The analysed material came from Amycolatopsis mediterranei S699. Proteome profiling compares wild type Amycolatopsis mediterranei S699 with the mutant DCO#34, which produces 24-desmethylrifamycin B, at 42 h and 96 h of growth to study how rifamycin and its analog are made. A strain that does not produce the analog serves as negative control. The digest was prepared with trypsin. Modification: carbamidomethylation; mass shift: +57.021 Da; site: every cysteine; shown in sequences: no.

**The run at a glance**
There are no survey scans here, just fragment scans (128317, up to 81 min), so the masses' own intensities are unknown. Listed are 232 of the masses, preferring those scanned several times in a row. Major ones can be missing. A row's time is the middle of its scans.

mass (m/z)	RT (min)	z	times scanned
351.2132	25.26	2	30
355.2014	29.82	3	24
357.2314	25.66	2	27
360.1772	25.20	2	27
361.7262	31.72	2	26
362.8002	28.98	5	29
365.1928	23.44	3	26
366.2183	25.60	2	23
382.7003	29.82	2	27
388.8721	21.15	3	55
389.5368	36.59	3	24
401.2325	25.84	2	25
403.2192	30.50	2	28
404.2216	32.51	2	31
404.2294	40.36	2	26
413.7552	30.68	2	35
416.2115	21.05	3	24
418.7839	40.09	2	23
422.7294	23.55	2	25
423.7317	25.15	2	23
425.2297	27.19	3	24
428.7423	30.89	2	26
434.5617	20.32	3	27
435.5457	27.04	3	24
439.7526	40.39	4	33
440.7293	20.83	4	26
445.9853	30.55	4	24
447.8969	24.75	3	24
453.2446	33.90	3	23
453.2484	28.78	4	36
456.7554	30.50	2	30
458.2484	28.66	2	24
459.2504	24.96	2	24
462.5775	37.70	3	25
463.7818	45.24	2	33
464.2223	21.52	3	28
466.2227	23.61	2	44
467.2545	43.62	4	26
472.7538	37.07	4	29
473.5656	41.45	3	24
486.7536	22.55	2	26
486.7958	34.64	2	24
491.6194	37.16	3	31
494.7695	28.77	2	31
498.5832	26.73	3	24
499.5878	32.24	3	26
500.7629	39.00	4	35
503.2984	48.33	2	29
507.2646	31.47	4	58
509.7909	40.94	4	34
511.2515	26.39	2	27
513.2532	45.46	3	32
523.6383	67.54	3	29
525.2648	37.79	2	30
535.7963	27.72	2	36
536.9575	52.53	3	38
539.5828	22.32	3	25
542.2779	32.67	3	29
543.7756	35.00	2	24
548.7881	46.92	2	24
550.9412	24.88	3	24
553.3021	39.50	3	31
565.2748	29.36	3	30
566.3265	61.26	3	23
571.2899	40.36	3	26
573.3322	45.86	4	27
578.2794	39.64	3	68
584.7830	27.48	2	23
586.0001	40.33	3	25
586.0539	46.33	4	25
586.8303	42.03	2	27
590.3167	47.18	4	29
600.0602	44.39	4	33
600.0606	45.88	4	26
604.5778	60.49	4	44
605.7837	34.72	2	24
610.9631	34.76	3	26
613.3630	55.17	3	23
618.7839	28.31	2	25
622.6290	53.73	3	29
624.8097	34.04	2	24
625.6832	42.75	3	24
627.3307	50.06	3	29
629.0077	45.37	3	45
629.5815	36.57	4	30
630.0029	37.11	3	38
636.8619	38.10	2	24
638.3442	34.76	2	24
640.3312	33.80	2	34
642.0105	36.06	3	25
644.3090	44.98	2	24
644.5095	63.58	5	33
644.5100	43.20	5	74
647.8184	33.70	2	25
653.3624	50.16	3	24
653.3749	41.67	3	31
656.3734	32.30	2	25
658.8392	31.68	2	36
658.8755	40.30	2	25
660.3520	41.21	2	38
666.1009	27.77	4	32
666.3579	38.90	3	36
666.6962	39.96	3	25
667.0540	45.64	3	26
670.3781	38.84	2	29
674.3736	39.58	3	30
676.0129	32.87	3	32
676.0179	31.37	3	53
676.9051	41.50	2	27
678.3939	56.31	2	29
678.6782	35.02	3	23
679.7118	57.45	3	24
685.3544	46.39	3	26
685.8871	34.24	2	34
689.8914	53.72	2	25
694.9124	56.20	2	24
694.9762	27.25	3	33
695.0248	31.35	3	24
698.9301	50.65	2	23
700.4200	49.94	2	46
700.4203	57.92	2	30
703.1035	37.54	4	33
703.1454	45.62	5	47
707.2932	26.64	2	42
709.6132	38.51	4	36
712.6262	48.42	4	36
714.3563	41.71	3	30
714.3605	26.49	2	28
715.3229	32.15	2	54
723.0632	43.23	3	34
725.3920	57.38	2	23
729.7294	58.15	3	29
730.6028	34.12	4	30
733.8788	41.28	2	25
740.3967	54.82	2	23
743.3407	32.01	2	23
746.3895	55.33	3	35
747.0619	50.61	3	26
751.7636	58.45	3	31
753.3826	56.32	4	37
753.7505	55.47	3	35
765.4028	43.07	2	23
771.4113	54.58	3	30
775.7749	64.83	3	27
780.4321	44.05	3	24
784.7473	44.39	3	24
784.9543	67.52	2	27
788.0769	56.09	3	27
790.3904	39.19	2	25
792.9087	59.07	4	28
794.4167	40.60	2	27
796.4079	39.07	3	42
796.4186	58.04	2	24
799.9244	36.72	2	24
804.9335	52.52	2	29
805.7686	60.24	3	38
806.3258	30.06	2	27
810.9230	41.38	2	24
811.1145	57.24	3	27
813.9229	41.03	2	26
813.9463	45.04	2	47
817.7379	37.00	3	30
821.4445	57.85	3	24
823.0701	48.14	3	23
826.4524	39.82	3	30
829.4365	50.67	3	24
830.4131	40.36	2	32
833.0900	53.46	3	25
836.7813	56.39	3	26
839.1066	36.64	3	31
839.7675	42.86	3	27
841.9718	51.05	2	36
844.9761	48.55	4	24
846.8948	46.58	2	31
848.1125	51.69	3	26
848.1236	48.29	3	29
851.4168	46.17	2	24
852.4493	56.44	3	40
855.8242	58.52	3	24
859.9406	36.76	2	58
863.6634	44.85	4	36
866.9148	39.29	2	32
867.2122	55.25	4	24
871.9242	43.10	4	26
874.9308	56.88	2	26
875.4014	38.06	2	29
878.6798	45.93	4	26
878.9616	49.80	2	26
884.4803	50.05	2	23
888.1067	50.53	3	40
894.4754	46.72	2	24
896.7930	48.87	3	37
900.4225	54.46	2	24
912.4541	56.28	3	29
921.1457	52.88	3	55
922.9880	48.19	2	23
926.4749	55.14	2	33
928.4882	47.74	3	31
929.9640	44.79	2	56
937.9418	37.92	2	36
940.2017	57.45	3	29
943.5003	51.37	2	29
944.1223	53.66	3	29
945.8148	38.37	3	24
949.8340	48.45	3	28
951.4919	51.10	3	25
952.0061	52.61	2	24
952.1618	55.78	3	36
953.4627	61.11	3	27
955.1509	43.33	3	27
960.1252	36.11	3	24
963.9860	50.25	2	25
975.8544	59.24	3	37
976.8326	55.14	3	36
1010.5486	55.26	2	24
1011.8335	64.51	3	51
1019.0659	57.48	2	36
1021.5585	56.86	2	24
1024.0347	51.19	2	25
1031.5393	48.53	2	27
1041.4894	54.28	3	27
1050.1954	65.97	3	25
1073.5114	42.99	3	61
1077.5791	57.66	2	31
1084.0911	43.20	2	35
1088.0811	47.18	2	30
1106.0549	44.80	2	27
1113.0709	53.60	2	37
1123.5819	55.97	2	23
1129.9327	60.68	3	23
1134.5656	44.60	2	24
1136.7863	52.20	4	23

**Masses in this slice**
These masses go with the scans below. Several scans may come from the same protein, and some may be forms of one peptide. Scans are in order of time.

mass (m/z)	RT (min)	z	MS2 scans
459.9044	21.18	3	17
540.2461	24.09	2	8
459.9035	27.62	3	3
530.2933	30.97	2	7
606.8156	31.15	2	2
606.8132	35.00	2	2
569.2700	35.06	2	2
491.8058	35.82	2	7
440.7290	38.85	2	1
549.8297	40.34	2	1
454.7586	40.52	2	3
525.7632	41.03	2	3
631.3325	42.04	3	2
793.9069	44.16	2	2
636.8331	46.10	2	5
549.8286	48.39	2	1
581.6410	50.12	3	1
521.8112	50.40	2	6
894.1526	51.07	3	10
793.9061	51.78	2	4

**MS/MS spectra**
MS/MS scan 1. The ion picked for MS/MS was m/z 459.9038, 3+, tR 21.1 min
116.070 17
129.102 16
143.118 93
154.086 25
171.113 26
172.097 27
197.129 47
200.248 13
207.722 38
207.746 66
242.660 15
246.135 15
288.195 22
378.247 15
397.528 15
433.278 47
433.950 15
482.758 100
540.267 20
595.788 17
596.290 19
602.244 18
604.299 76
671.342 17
Top candidate: AVQDHRPEAAGAR, 90%
Annotation: a2 = 143.118, b2 = 171.113, y9^2 = 482.758, y10^2 = 540.267, y11-NH3^2 = 595.788, y11-NH3^2 isotope = 596.290, y11^2 = 604.299, y7 = 671.342

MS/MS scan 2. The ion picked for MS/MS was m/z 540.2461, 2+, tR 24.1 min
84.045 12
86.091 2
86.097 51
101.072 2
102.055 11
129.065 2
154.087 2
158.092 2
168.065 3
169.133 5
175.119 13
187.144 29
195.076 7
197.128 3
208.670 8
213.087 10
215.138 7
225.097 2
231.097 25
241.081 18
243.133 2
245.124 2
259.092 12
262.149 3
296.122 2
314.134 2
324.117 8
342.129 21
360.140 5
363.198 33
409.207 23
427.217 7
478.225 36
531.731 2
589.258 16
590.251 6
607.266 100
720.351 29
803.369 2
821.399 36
Top candidate: EETIEDTSR, 99%
Annotation: Imm-E-H2O = 84.045, Imm-L/I = 86.097, a1 = 102.055, y1-NH3 = 158.092, y1 = 175.119, TI-CO internal = 187.144, TI-H2O internal = 197.128, TI internal = 215.138, a2 = 231.097, b2-H2O = 241.081, IE internal = 243.133, y2-NH3 = 245.124, b2 = 259.092, y2 = 262.149, b3-H2O = 342.129, b3 = 360.140, y3 = 363.198, y4 = 478.225, prec-NH3^2 = 531.731, y5-H2O = 589.258, y5 = 607.266, y6 = 720.351, y7 = 821.399

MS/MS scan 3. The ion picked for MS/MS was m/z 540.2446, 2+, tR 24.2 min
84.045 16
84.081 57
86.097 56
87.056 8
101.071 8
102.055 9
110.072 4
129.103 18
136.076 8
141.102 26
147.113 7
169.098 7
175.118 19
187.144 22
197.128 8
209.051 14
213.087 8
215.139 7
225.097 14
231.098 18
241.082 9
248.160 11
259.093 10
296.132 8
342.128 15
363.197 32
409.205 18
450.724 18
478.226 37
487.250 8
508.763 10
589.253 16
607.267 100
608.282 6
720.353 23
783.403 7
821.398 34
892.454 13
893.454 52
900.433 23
Same precursor as scan 2 and at about the same time. Recurring here: that scan's b2, y1, y3, y4, y5, y6 and y7.
Top candidate: EETIEDTSR, 99%
Annotation: Imm-E-H2O = 84.045, Imm-L/I = 86.097, a1 = 102.055, y1 = 175.118, TI-CO internal = 187.144, TI-H2O internal = 197.128, TI internal = 215.139, a2 = 231.098, b2-H2O = 241.082, b2 = 259.093, b3-H2O = 342.128, y3 = 363.197, y4 = 478.226, y5-H2O = 589.253, y5 = 607.267, y6 = 720.353, y7 = 821.398

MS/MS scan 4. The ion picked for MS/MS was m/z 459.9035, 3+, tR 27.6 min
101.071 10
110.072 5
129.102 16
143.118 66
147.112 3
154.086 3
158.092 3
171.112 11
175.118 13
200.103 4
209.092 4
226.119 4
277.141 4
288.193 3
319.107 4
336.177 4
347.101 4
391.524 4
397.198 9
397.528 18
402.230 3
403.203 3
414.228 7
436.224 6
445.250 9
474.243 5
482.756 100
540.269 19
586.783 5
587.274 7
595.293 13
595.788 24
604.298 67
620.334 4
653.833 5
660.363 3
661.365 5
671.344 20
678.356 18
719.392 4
Same precursor as scan 1, but 7 min later. Recurring here: that scan's b2, y7, y9^2, y10^2 and y11^2.
Top candidate: AVQDHRPEAAGAR, 99%
Annotation: Imm-Q = 101.071, Imm-H = 110.072, a2 = 143.118, y1-NH3 = 158.092, b2 = 171.112, y1 = 175.118, AAG internal = 200.103, y7^2 = 336.177, y11^3 = 403.203, y8^2 = 414.228, y12^3 = 436.224, y5 = 445.250, y9-NH3^2 = 474.243, y9^2 = 482.756, y10^2 = 540.269, y11-H2O^2 = 595.293, y11-NH3^2 = 595.788, y11^2 = 604.298, y12^2 = 653.833, y7 = 671.344

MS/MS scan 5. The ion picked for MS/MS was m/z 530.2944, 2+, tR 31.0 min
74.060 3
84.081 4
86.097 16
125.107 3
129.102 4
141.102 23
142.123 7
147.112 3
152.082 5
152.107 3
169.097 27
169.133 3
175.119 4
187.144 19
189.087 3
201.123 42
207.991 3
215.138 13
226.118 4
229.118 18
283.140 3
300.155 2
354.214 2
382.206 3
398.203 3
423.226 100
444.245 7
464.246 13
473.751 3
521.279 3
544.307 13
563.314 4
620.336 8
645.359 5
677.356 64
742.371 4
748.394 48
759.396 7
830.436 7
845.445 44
Top candidate: LTPAGGVSTTR, 99%
Annotation: Imm-T = 74.060, Imm-L/I = 86.097, PA-CO internal = 141.102, PA internal = 169.097, y1 = 175.119, a2 = 187.144, ST internal = 189.087, b2 = 215.138, PAG internal = 226.118, PAGG internal = 283.140, PAGGV internal = 382.206, y9^2 = 423.226, y4 = 464.246, y10^2 = 473.751, y5 = 563.314, y6 = 620.336, y7 = 677.356, y8 = 748.394, y9 = 845.445

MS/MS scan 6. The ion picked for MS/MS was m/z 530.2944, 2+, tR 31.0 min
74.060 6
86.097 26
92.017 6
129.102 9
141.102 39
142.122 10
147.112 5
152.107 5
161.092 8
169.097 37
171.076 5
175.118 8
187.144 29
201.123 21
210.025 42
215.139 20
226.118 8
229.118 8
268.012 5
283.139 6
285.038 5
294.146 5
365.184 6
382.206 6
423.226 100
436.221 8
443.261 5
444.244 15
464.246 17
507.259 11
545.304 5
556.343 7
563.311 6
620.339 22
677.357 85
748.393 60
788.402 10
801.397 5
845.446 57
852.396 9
Same precursor as scan 5 and at about the same time. The peaks in common include scan 5's y1, y4, y5, y6, y7, y8, y9 and y9^2.
Top candidate: LTPAGGVSTTR, 99%
Annotation: Imm-T = 74.060, Imm-L/I = 86.097, PA-CO internal = 141.102, PA internal = 169.097, y1 = 175.118, a2 = 187.144, b2 = 215.139, PAG internal = 226.118, PAGG internal = 283.139, PAGGV internal = 382.206, y9^2 = 423.226, y4 = 464.246, y5-H2O = 545.304, y5 = 563.311, y6 = 620.339, y7 = 677.357, y8 = 748.393, y9 = 845.446

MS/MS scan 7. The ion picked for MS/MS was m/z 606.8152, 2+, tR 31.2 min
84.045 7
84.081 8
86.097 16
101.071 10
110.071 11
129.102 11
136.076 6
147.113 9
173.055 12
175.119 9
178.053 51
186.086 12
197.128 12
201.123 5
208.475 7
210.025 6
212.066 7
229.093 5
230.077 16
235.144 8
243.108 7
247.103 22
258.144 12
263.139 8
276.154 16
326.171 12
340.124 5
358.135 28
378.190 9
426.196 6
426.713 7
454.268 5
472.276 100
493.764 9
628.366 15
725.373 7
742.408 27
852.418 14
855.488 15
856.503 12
Top candidate: DGGQINGVPVEK, 99%
Annotation: Imm-E-H2O = 84.045, Imm-K-NH3 = 84.081, Imm-L/I = 86.097, Imm-Q = 101.071, y1-H2O = 129.102, y1 = 147.113, b2 = 173.055, GQ internal = 186.086, VP internal = 197.128, b3-H2O = 212.066, b3 = 230.077, GGQ internal = 243.108, y2-H2O = 258.144, y2 = 276.154, PVE internal = 326.171, b4-H2O = 340.124, b4 = 358.135, y4-H2O = 454.268, y4 = 472.276, y6 = 628.366, y7 = 742.408, y8 = 855.488

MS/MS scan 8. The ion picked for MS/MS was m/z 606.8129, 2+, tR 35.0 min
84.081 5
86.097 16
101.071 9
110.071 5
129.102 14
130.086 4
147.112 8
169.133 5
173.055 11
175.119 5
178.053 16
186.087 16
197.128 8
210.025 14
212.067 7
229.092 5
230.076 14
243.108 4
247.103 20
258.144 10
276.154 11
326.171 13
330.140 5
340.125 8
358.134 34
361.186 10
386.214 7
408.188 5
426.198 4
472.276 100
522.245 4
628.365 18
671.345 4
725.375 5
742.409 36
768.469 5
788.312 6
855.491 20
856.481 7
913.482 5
Same precursor as scan 7, but 4 min later. The peaks in common include scan 7's b3, b4, y1, y2, y4, y6, y7 and y8.
Top candidate: DGGQINGVPVEK, 99%
Annotation: Imm-K-NH3 = 84.081, Imm-L/I = 86.097, Imm-Q = 101.071, y1-H2O = 129.102, y1-NH3 = 130.086, y1 = 147.112, VP-CO internal = 169.133, b2 = 173.055, GQ internal = 186.087, VP internal = 197.128, b3-H2O = 212.067, b3 = 230.076, GGQ internal = 243.108, y2-H2O = 258.144, y2 = 276.154, PVE internal = 326.171, a4 = 330.140, b4-H2O = 340.125, b4 = 358.134, y4 = 472.276, y6 = 628.365, y7-NH3 = 725.375, y7 = 742.409, y8 = 855.491

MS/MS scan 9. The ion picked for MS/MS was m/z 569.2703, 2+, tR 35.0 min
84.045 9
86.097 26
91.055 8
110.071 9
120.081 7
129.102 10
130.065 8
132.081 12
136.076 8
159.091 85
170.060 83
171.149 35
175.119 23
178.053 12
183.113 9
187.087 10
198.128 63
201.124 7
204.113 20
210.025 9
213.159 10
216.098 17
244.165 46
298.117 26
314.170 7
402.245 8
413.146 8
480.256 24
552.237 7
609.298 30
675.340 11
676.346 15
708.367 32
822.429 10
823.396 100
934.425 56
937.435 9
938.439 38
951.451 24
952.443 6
Top candidate: WQDVEAAYR, 99%
Annotation: Imm-E-H2O = 84.045, Imm-Y = 136.076, Imm-W = 159.091, y1 = 175.119, b2-NH3 = 298.117, b3-NH3 = 413.146, y4 = 480.256, y5 = 609.298, y6 = 708.367, y7 = 823.396, y8-NH3 = 934.425, y8 = 951.451
Probable co-eluting peptide: VVDFSADQVR/2 at m/z 568.29, with b3 = 314.170, y3 = 402.245, y6 = 675.340, y8 = 937.435

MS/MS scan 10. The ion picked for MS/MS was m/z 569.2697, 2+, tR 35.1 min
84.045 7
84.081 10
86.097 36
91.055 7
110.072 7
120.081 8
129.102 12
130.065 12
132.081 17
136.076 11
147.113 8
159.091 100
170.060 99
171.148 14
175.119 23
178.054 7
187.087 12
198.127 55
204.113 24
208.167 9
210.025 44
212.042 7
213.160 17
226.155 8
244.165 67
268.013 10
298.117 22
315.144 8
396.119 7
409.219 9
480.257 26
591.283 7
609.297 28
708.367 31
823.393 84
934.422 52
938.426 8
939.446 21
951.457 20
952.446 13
Same precursor as scan 9 and at about the same time. Shared peaks include that scan's y1, y4, y5, y6, y7 and y8.
Top candidate: WQDVEAAYR, 99%
Annotation: Imm-E-H2O = 84.045, Imm-Y = 136.076, Imm-W = 159.091, y1 = 175.119, b2-NH3 = 298.117, b2 = 315.144, y3 = 409.219, y4 = 480.257, y5-H2O = 591.283, y5 = 609.297, y6 = 708.367, y7 = 823.393, y8-NH3 = 934.422, y8 = 951.457

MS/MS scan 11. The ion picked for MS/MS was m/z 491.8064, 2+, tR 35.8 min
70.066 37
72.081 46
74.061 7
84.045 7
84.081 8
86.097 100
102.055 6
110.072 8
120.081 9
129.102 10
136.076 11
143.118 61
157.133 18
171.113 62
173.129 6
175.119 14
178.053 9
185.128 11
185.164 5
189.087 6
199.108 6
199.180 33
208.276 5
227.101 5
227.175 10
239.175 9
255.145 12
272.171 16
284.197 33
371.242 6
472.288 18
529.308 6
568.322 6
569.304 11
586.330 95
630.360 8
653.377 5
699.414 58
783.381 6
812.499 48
Top candidate: AVLINTVPR, 99%
Annotation: Imm-P = 70.066, Imm-V = 72.081, Imm-T = 74.061, Imm-L/I = 86.097, a2 = 143.118, b2 = 171.113, y1 = 175.119, LI-CO internal = 199.180, LI internal = 227.175, y2-NH3 = 255.145, y2 = 272.171, b3 = 284.197, y3 = 371.242, y4 = 472.288, y5-H2O = 568.322, y5-NH3 = 569.304, y5 = 586.330, y6 = 699.414, y7 = 812.499

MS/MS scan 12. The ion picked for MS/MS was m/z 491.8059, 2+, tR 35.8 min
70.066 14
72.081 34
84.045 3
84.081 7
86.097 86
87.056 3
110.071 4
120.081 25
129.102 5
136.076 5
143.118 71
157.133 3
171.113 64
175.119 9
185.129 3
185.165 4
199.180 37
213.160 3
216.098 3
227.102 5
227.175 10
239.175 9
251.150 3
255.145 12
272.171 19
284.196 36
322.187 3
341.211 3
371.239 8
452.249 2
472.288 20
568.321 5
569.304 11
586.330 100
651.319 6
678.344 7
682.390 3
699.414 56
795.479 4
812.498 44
Same precursor as scan 11 and at about the same time. Shared peaks include scan 11's b3, y1, y2, y3, y4, y5, y6 and y7.
Top candidate: AVLINTVPR, 99%
Annotation: Imm-P = 70.066, Imm-V = 72.081, Imm-L/I = 86.097, Imm-N = 87.056, a2 = 143.118, b2 = 171.113, y1 = 175.119, VL-CO internal = 185.165, LI-CO internal = 199.180, VL internal = 213.160, NT internal = 216.098, LI internal = 227.175, y2-NH3 = 255.145, y2 = 272.171, b3 = 284.196, y3 = 371.239, y4 = 472.288, y5-H2O = 568.321, y5-NH3 = 569.304, y5 = 586.330, y6-NH3 = 682.390, y6 = 699.414, y7-NH3 = 795.479, y7 = 812.498

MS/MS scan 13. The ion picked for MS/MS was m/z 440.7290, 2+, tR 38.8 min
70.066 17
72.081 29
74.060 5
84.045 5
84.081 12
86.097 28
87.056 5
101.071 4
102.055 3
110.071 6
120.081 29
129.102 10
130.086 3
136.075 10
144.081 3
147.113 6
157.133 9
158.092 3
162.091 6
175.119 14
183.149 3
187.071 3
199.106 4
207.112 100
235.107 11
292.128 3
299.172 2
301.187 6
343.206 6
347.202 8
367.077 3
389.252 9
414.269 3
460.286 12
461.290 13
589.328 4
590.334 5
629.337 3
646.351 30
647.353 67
Top candidate: SFGEITAR, 99%
Annotation: Imm-T = 74.060, Imm-E-H2O = 84.045, Imm-L/I = 86.097, Imm-E = 102.055, Imm-F = 120.081, y1-NH3 = 158.092, y1 = 175.119, GE internal = 187.071, a2 = 207.112, b2 = 235.107, b3 = 292.128, y3 = 347.202, y4 = 460.286, y5 = 589.328, y6 = 646.351

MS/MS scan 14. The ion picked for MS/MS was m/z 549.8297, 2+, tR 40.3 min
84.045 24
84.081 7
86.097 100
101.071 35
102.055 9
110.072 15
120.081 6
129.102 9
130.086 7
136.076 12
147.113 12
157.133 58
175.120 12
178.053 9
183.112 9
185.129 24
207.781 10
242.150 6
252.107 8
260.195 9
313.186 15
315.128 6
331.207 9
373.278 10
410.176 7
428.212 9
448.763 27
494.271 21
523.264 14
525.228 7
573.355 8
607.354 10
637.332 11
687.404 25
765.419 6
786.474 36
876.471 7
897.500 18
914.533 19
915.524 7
Top candidate: ALQVNAELLK, 99%
Annotation: Imm-E-H2O = 84.045, Imm-K-NH3 = 84.081, Imm-L/I = 86.097, Imm-Q = 101.071, Imm-E = 102.055, y1-H2O = 129.102, y1-NH3 = 130.086, y1 = 147.113, a2 = 157.133, b2 = 185.129, LQ internal = 242.150, y2 = 260.195, b3 = 313.186, NAE internal = 315.128, y3 = 373.278, NAEL internal = 428.212, y8-H2O^2 = 448.763, y5 = 573.355, y6 = 687.404, y7 = 786.474, y8-NH3 = 897.500, y8 = 914.533
Probable co-eluting peptide: HNSALLDEGTLYVGR/3 at m/z 548.95, with y1 = 175.120, b2 = 252.107, y3 = 331.207, b4 = 410.176, y4 = 494.271, b5 = 523.264, y5 = 607.354, y7 = 765.419

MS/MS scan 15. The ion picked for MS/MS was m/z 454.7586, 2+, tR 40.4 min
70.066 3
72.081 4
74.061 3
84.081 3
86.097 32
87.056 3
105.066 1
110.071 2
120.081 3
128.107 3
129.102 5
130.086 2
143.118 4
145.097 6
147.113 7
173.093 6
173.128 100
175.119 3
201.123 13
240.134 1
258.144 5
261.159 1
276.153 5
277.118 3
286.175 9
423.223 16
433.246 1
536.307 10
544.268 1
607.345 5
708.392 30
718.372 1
Top candidate: SITAIFEK, 99%
Annotation: Imm-T = 74.061, Imm-K-NH3 = 84.081, Imm-L/I = 86.097, Imm-F = 120.081, y1-H2O = 129.102, y1-NH3 = 130.086, TA-CO internal = 145.097, y1 = 147.113, TA internal = 173.093, a2 = 173.128, b2 = 201.123, y2-H2O = 258.144, IF internal = 261.159, y2 = 276.153, FE internal = 277.118, ITA internal = 286.175, y3 = 423.223, TAIF internal = 433.246, y4 = 536.307, y5 = 607.345, y6 = 708.392

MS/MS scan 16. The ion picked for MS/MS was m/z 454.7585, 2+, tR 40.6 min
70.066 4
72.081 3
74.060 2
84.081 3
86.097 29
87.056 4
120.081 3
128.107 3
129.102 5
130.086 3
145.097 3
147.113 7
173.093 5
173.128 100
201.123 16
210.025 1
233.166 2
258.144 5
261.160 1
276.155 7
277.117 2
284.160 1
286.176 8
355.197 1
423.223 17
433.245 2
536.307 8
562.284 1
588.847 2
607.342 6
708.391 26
The same precursor as scan 15 and at about the same time. Shared peaks include scan 15's b2, y1, y2, y3, y4, y5 and y6.
Top candidate: SITAIFEK, 99%
Annotation: Imm-T = 74.060, Imm-K-NH3 = 84.081, Imm-L/I = 86.097, Imm-F = 120.081, y1-H2O = 129.102, y1-NH3 = 130.086, TA-CO internal = 145.097, y1 = 147.113, TA internal = 173.093, a2 = 173.128, b2 = 201.123, IF-CO internal = 233.166, y2-H2O = 258.144, IF internal = 261.160, y2 = 276.155, FE internal = 277.117, b3-H2O = 284.160, ITA internal = 286.176, b4-H2O = 355.197, y3 = 423.223, TAIF internal = 433.245, y4 = 536.307, y5 = 607.342, y6 = 708.391

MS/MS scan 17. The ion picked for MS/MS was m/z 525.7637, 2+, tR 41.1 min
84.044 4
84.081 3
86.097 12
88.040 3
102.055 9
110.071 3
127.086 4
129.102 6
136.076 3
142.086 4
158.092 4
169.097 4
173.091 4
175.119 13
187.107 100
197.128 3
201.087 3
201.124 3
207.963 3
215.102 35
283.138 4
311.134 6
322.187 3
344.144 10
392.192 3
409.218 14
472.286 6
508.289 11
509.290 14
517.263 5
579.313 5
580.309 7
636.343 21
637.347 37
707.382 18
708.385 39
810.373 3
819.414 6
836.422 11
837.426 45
Top candidate: DVEAGAVSFR, 99%
Annotation: Imm-E-H2O = 84.044, a1 = 88.040, Imm-E = 102.055, y1-NH3 = 158.092, EA-CO internal = 173.091, y1 = 175.119, a2 = 187.107, EA internal = 201.087, b2 = 215.102, y2 = 322.187, b3 = 344.144, y3-NH3 = 392.192, y3 = 409.218, y4 = 508.289, y6 = 636.343, y7 = 707.382, y8 = 836.422

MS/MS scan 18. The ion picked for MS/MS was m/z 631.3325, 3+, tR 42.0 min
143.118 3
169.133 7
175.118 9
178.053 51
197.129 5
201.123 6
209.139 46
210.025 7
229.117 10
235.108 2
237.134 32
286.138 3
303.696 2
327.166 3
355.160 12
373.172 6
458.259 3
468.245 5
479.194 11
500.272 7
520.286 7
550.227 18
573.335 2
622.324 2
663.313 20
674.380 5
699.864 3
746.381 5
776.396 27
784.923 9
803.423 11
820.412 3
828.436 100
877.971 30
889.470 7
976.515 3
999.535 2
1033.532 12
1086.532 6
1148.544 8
Top candidate: HVSGIGVRPGWPEFPTR, 90%
Annotation: y1 = 175.118, a2 = 209.139, b2 = 237.134, y4 = 520.286, y12^2 = 699.864, y6 = 746.381, y14-NH3^2 = 776.396, y14^2 = 784.923, y15^2 = 828.436, y16^2 = 877.971, y9 = 1086.532

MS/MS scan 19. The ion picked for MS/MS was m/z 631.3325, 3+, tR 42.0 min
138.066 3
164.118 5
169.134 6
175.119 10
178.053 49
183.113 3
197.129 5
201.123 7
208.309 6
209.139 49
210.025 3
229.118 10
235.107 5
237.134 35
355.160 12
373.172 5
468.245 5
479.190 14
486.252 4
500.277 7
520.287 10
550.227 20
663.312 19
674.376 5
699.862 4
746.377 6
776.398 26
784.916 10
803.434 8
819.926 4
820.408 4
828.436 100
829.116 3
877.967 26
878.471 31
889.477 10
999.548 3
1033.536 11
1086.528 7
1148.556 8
Same precursor as scan 18 and at about the same time. Shared peaks include scan 18's y1, y4, y6, y9, y12^2, y14^2, y15^2 and y16^2.
Top candidate: HVSGIGVRPGWPEFPTR, 90%
Annotation: y1 = 175.119, a2 = 209.139, b2 = 237.134, y4 = 520.287, y12^2 = 699.862, y6 = 746.377, y14-NH3^2 = 776.398, y14^2 = 784.916, y15-NH3^2 = 819.926, y15^2 = 828.436, y16^2 = 877.967, y16^2 isotope = 878.471, y9 = 1086.528

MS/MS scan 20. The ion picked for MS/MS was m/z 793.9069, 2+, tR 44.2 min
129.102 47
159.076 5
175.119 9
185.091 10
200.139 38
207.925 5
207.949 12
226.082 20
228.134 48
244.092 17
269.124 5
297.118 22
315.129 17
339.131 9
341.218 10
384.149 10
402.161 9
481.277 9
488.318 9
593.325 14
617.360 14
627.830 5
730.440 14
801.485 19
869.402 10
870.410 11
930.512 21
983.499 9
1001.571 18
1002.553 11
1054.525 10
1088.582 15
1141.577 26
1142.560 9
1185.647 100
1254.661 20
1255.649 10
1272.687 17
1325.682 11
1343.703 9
Top candidate: ENASPSAEALETIVR, 99%
Annotation: AS internal = 159.076, y1 = 175.119, SP internal = 185.091, b2-H2O = 226.082, b2 = 244.092, b3-H2O = 297.118, b3 = 315.129, b4-H2O = 384.149, b4 = 402.161, y4 = 488.318, y11^2 = 593.325, y5 = 617.360, y12-H2O^2 = 627.830, y6 = 730.440, y7 = 801.485, y8 = 930.512, y9 = 1001.571, y10 = 1088.582, y11 = 1185.647, y12-H2O = 1254.661, y12-NH3 = 1255.649, y12 = 1272.687, y13-H2O = 1325.682, y13 = 1343.703

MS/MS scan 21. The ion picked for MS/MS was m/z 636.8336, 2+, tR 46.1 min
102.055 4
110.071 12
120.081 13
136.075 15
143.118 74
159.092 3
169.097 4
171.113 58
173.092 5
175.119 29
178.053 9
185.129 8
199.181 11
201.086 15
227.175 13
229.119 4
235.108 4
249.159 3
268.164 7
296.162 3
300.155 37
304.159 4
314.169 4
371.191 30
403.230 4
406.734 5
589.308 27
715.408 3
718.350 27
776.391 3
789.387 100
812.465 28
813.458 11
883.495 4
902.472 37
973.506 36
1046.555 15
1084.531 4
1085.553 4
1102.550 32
Top candidate: AVEAIAEWVER, 99%
Annotation: Imm-E = 102.055, a2 = 143.118, Imm-W = 159.092, b2 = 171.113, EA-CO internal = 173.092, y1 = 175.119, AI internal = 185.129, EA internal = 201.086, VE internal = 229.119, EAI-H2O internal = 296.162, b3 = 300.155, y2 = 304.159, EAI internal = 314.169, b4 = 371.191, y3 = 403.230, y4 = 589.308, y5 = 718.350, y6 = 789.387, y7 = 902.472, y8 = 973.506, y9-H2O = 1084.531, y9 = 1102.550

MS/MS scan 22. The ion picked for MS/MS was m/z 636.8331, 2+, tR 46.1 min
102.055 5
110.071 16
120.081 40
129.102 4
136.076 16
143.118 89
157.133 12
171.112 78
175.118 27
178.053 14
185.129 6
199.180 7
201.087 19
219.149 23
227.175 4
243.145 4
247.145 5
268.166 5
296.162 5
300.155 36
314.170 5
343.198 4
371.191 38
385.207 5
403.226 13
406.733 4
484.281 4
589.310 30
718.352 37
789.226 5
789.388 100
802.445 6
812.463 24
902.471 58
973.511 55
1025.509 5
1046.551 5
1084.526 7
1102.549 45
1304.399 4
Same precursor as scan 21 and at about the same time. Recurring here: scan 21's y1, y3, y4, y5, y6, y7, y8 and y9.
Top candidate: AVEAIAEWVER, 99%
Annotation: Imm-E = 102.055, a2 = 143.118, AI-CO internal = 157.133, b2 = 171.112, y1 = 175.118, AI internal = 185.129, EA internal = 201.087, EAI-H2O internal = 296.162, b3 = 300.155, EAI internal = 314.170, a4 = 343.198, b4 = 371.191, EAIA internal = 385.207, y3 = 403.226, b5 = 484.281, y4 = 589.310, y5 = 718.352, y6 = 789.388, y7 = 902.471, y8 = 973.511, y9 = 1102.549

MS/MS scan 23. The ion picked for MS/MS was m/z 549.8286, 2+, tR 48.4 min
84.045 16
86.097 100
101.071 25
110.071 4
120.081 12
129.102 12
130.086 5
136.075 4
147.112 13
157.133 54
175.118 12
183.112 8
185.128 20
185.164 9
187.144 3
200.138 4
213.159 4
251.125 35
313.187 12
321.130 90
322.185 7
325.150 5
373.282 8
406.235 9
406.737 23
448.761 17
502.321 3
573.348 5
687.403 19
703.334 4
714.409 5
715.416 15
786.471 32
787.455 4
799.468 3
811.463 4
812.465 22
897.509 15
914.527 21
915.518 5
The same precursor as scan 14, but 8 min later. Shared peaks include that scan's b2, b3, y1, y3, y6, y7 and y8.
Top candidate: ALQVNAELLK, 99%
Annotation: Imm-E-H2O = 84.045, Imm-L/I = 86.097, Imm-Q = 101.071, y1-H2O = 129.102, y1-NH3 = 130.086, y1 = 147.112, a2 = 157.133, b2 = 185.128, b3 = 313.187, y3 = 373.282, y8-H2O^2 = 448.761, y4 = 502.321, y6 = 687.403, y7 = 786.471, y8-NH3 = 897.509, y8 = 914.527

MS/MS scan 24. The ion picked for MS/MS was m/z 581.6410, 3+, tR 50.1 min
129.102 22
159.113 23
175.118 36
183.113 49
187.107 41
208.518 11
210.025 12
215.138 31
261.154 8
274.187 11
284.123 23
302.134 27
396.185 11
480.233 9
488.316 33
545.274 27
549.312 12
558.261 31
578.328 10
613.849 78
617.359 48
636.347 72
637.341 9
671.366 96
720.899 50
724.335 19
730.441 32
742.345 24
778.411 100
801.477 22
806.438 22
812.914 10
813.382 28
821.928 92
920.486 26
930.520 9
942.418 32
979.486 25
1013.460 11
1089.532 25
Against scan 20, this peptide measures about 156.10 Da heavier. The peaks in common include scan 20's y1, y4, y5, y6, y7 and y8. Shifted by that mass: scan 20's b4 to 558.261 (b5 here).
Top candidate: RENASPSAEALETIVR, 99%
Annotation: y1 = 175.118, y2 = 274.187, y4 = 488.316, b5 = 558.261, y5 = 617.359, b7-H2O = 724.335, y6 = 730.441, b7 = 742.345, y7 = 801.477, b8 = 813.382, y8 = 930.520, b9 = 942.418, b10 = 1013.460

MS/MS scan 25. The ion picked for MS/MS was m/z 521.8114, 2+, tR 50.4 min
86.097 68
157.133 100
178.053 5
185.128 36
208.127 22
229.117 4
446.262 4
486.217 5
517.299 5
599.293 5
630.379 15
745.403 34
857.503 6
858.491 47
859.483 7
Top candidate: AILDLADALK, 99%
Annotation: Imm-L/I = 86.097, a2 = 157.133, b2 = 185.128, LD internal = 229.117, y4 = 446.262, y5 = 517.299, y6 = 630.379, y7 = 745.403, y8 = 858.491

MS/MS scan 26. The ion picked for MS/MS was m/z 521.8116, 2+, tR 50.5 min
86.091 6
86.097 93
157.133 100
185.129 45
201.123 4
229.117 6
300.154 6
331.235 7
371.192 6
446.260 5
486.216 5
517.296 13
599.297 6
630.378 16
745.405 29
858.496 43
The same precursor as scan 25 and at about the same time. The peaks in common include that scan's b2, y4, y5, y6, y7 and y8.
Top candidate: AILDLADALK, 99%
Annotation: Imm-L/I = 86.097, a2 = 157.133, b2 = 185.129, LD-CO internal = 201.123, LD internal = 229.117, DLA internal = 300.154, y3 = 331.235, LADA internal = 371.192, y4 = 446.260, y5 = 517.296, y6 = 630.378, y7 = 745.405, y8 = 858.496

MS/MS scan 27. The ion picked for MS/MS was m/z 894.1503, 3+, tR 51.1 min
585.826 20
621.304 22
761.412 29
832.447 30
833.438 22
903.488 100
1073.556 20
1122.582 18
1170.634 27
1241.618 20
Top candidate: VGIPAPPHAIVEVDDPGLAATAVSLDR, 60%; else something unlisted, 40%
Annotation: y12^2 = 585.826, y7 = 761.412, y8 = 832.447, y9 = 903.488, y21^2 = 1073.556, y12 = 1170.634

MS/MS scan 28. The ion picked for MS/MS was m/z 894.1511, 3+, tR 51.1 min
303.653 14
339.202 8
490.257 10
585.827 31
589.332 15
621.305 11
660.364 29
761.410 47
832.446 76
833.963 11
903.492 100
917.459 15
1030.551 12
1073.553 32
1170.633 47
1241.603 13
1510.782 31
Top candidate: VGIPAPPHAIVEVDDPGLAATAVSLDR, 90%
Annotation: GIPA internal = 339.202, y4 = 490.257, y12^2 = 585.827, y5 = 589.332, y6 = 660.364, y7 = 761.410, y8 = 832.446, y9 = 903.492, y21^2 = 1073.553, y12 = 1170.633, b15 = 1510.782

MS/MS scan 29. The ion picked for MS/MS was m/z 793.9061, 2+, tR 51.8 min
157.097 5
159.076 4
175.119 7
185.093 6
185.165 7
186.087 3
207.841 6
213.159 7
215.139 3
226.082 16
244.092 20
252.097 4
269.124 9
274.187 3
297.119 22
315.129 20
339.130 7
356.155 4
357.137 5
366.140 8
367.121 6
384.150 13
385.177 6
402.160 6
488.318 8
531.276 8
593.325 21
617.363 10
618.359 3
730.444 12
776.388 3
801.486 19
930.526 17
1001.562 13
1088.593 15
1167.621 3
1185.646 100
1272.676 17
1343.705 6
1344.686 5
The same precursor as scan 20, but 8 min later. Recurring here: scan 20's y7, y8, y9, y10, y11, y11^2, y12 and y13.
Top candidate: ENASPSAEALETIVR, 99%
Annotation: SP-CO internal = 157.097, AS internal = 159.076, y1 = 175.119, SP internal = 185.093, IV-CO internal = 185.165, NA internal = 186.087, IV internal = 213.159, TI internal = 215.139, b2-H2O = 226.082, b2 = 244.092, y2 = 274.187, b3-H2O = 297.119, b3 = 315.129, b4-H2O = 384.150, b4 = 402.160, y4 = 488.318, y11^2 = 593.325, y5 = 617.363, y6 = 730.444, y7 = 801.486, y8 = 930.526, y9 = 1001.562, y10 = 1088.593, y11 = 1185.646, y12 = 1272.676, y13 = 1343.705

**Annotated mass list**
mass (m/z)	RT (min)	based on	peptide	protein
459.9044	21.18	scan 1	AVQDHRPEAAGAR	ATP-grasp domain-containing protein (A0A9R0P257)
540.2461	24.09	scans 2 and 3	EETIEDTSR	Ornithine carbamoyltransferase (A0A9R0UBA7)
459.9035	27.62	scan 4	AVQDHRPEAAGAR	ATP-grasp domain-containing protein (A0A9R0P257)
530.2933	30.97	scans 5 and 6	LTPAGGVSTTR	ATP-grasp domain-containing protein (A0A9R0P257)
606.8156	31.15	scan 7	DGGQINGVPVEK	thrS
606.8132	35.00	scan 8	DGGQINGVPVEK	thrS
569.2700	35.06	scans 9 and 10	WQDVEAAYR	ATP-grasp domain-containing protein (A0A9R0P257)
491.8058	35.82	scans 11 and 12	AVLINTVPR	ATP-grasp domain-containing protein (A0A9R0P257)
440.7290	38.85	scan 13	SFGEITAR	ATP-grasp domain-containing protein (A0A9R0P257)
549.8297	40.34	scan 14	ALQVNAELLK	Ornithine carbamoyltransferase (A0A9R0UBA7)
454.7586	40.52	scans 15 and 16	SITAIFEK	Ornithine carbamoyltransferase (A0A9R0UBA7)
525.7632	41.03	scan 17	DVEAGAVSFR	thrS
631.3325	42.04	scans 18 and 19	HVSGIGVRPGWPEFPTR	ATP-grasp domain-containing protein (A0A9R0P257)
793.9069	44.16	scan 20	ENASPSAEALETIVR	thrS
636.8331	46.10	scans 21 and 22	AVEAIAEWVER	thrS
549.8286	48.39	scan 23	ALQVNAELLK	Ornithine carbamoyltransferase (A0A9R0UBA7)
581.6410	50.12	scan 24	RENASPSAEALETIVR	thrS
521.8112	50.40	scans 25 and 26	AILDLADALK	Ornithine carbamoyltransferase (A0A9R0UBA7)
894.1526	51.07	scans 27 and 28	VGIPAPPHAIVEVDDPGLAATAVSLDR	ATP-grasp domain-containing protein (A0A9R0P257)
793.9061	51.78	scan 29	ENASPSAEALETIVR	thrS

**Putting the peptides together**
- Scans 1, 4, 5, 6, 9, 10, 11, 12, 13, 18, 19 and 28: 7 peptides of ATP-grasp domain-containing protein (RAM_31985, A0A9R0P257). These scans cover residues 52-60, 150-176, 321-337, 342-363, 383-393 and 452-459 of its 464 residues. Scan 27 may belong here too.
- Scans 2, 3, 14, 15, 16, 23, 25 and 26: 4 peptides of Ornithine carbamoyltransferase (RAM_30970, A0A9R0UBA7). These scans cover residues 18-27, 40-47, 80-88 and 243-252 of its 308 residues.
- Scans 7, 8, 17, 20, 21, 22, 24 and 29: 5 peptides of Threonine--tRNA ligase (thrS, A0A9R0UAJ9). These scans cover residues 611-620 and 623-661 of its 661 residues.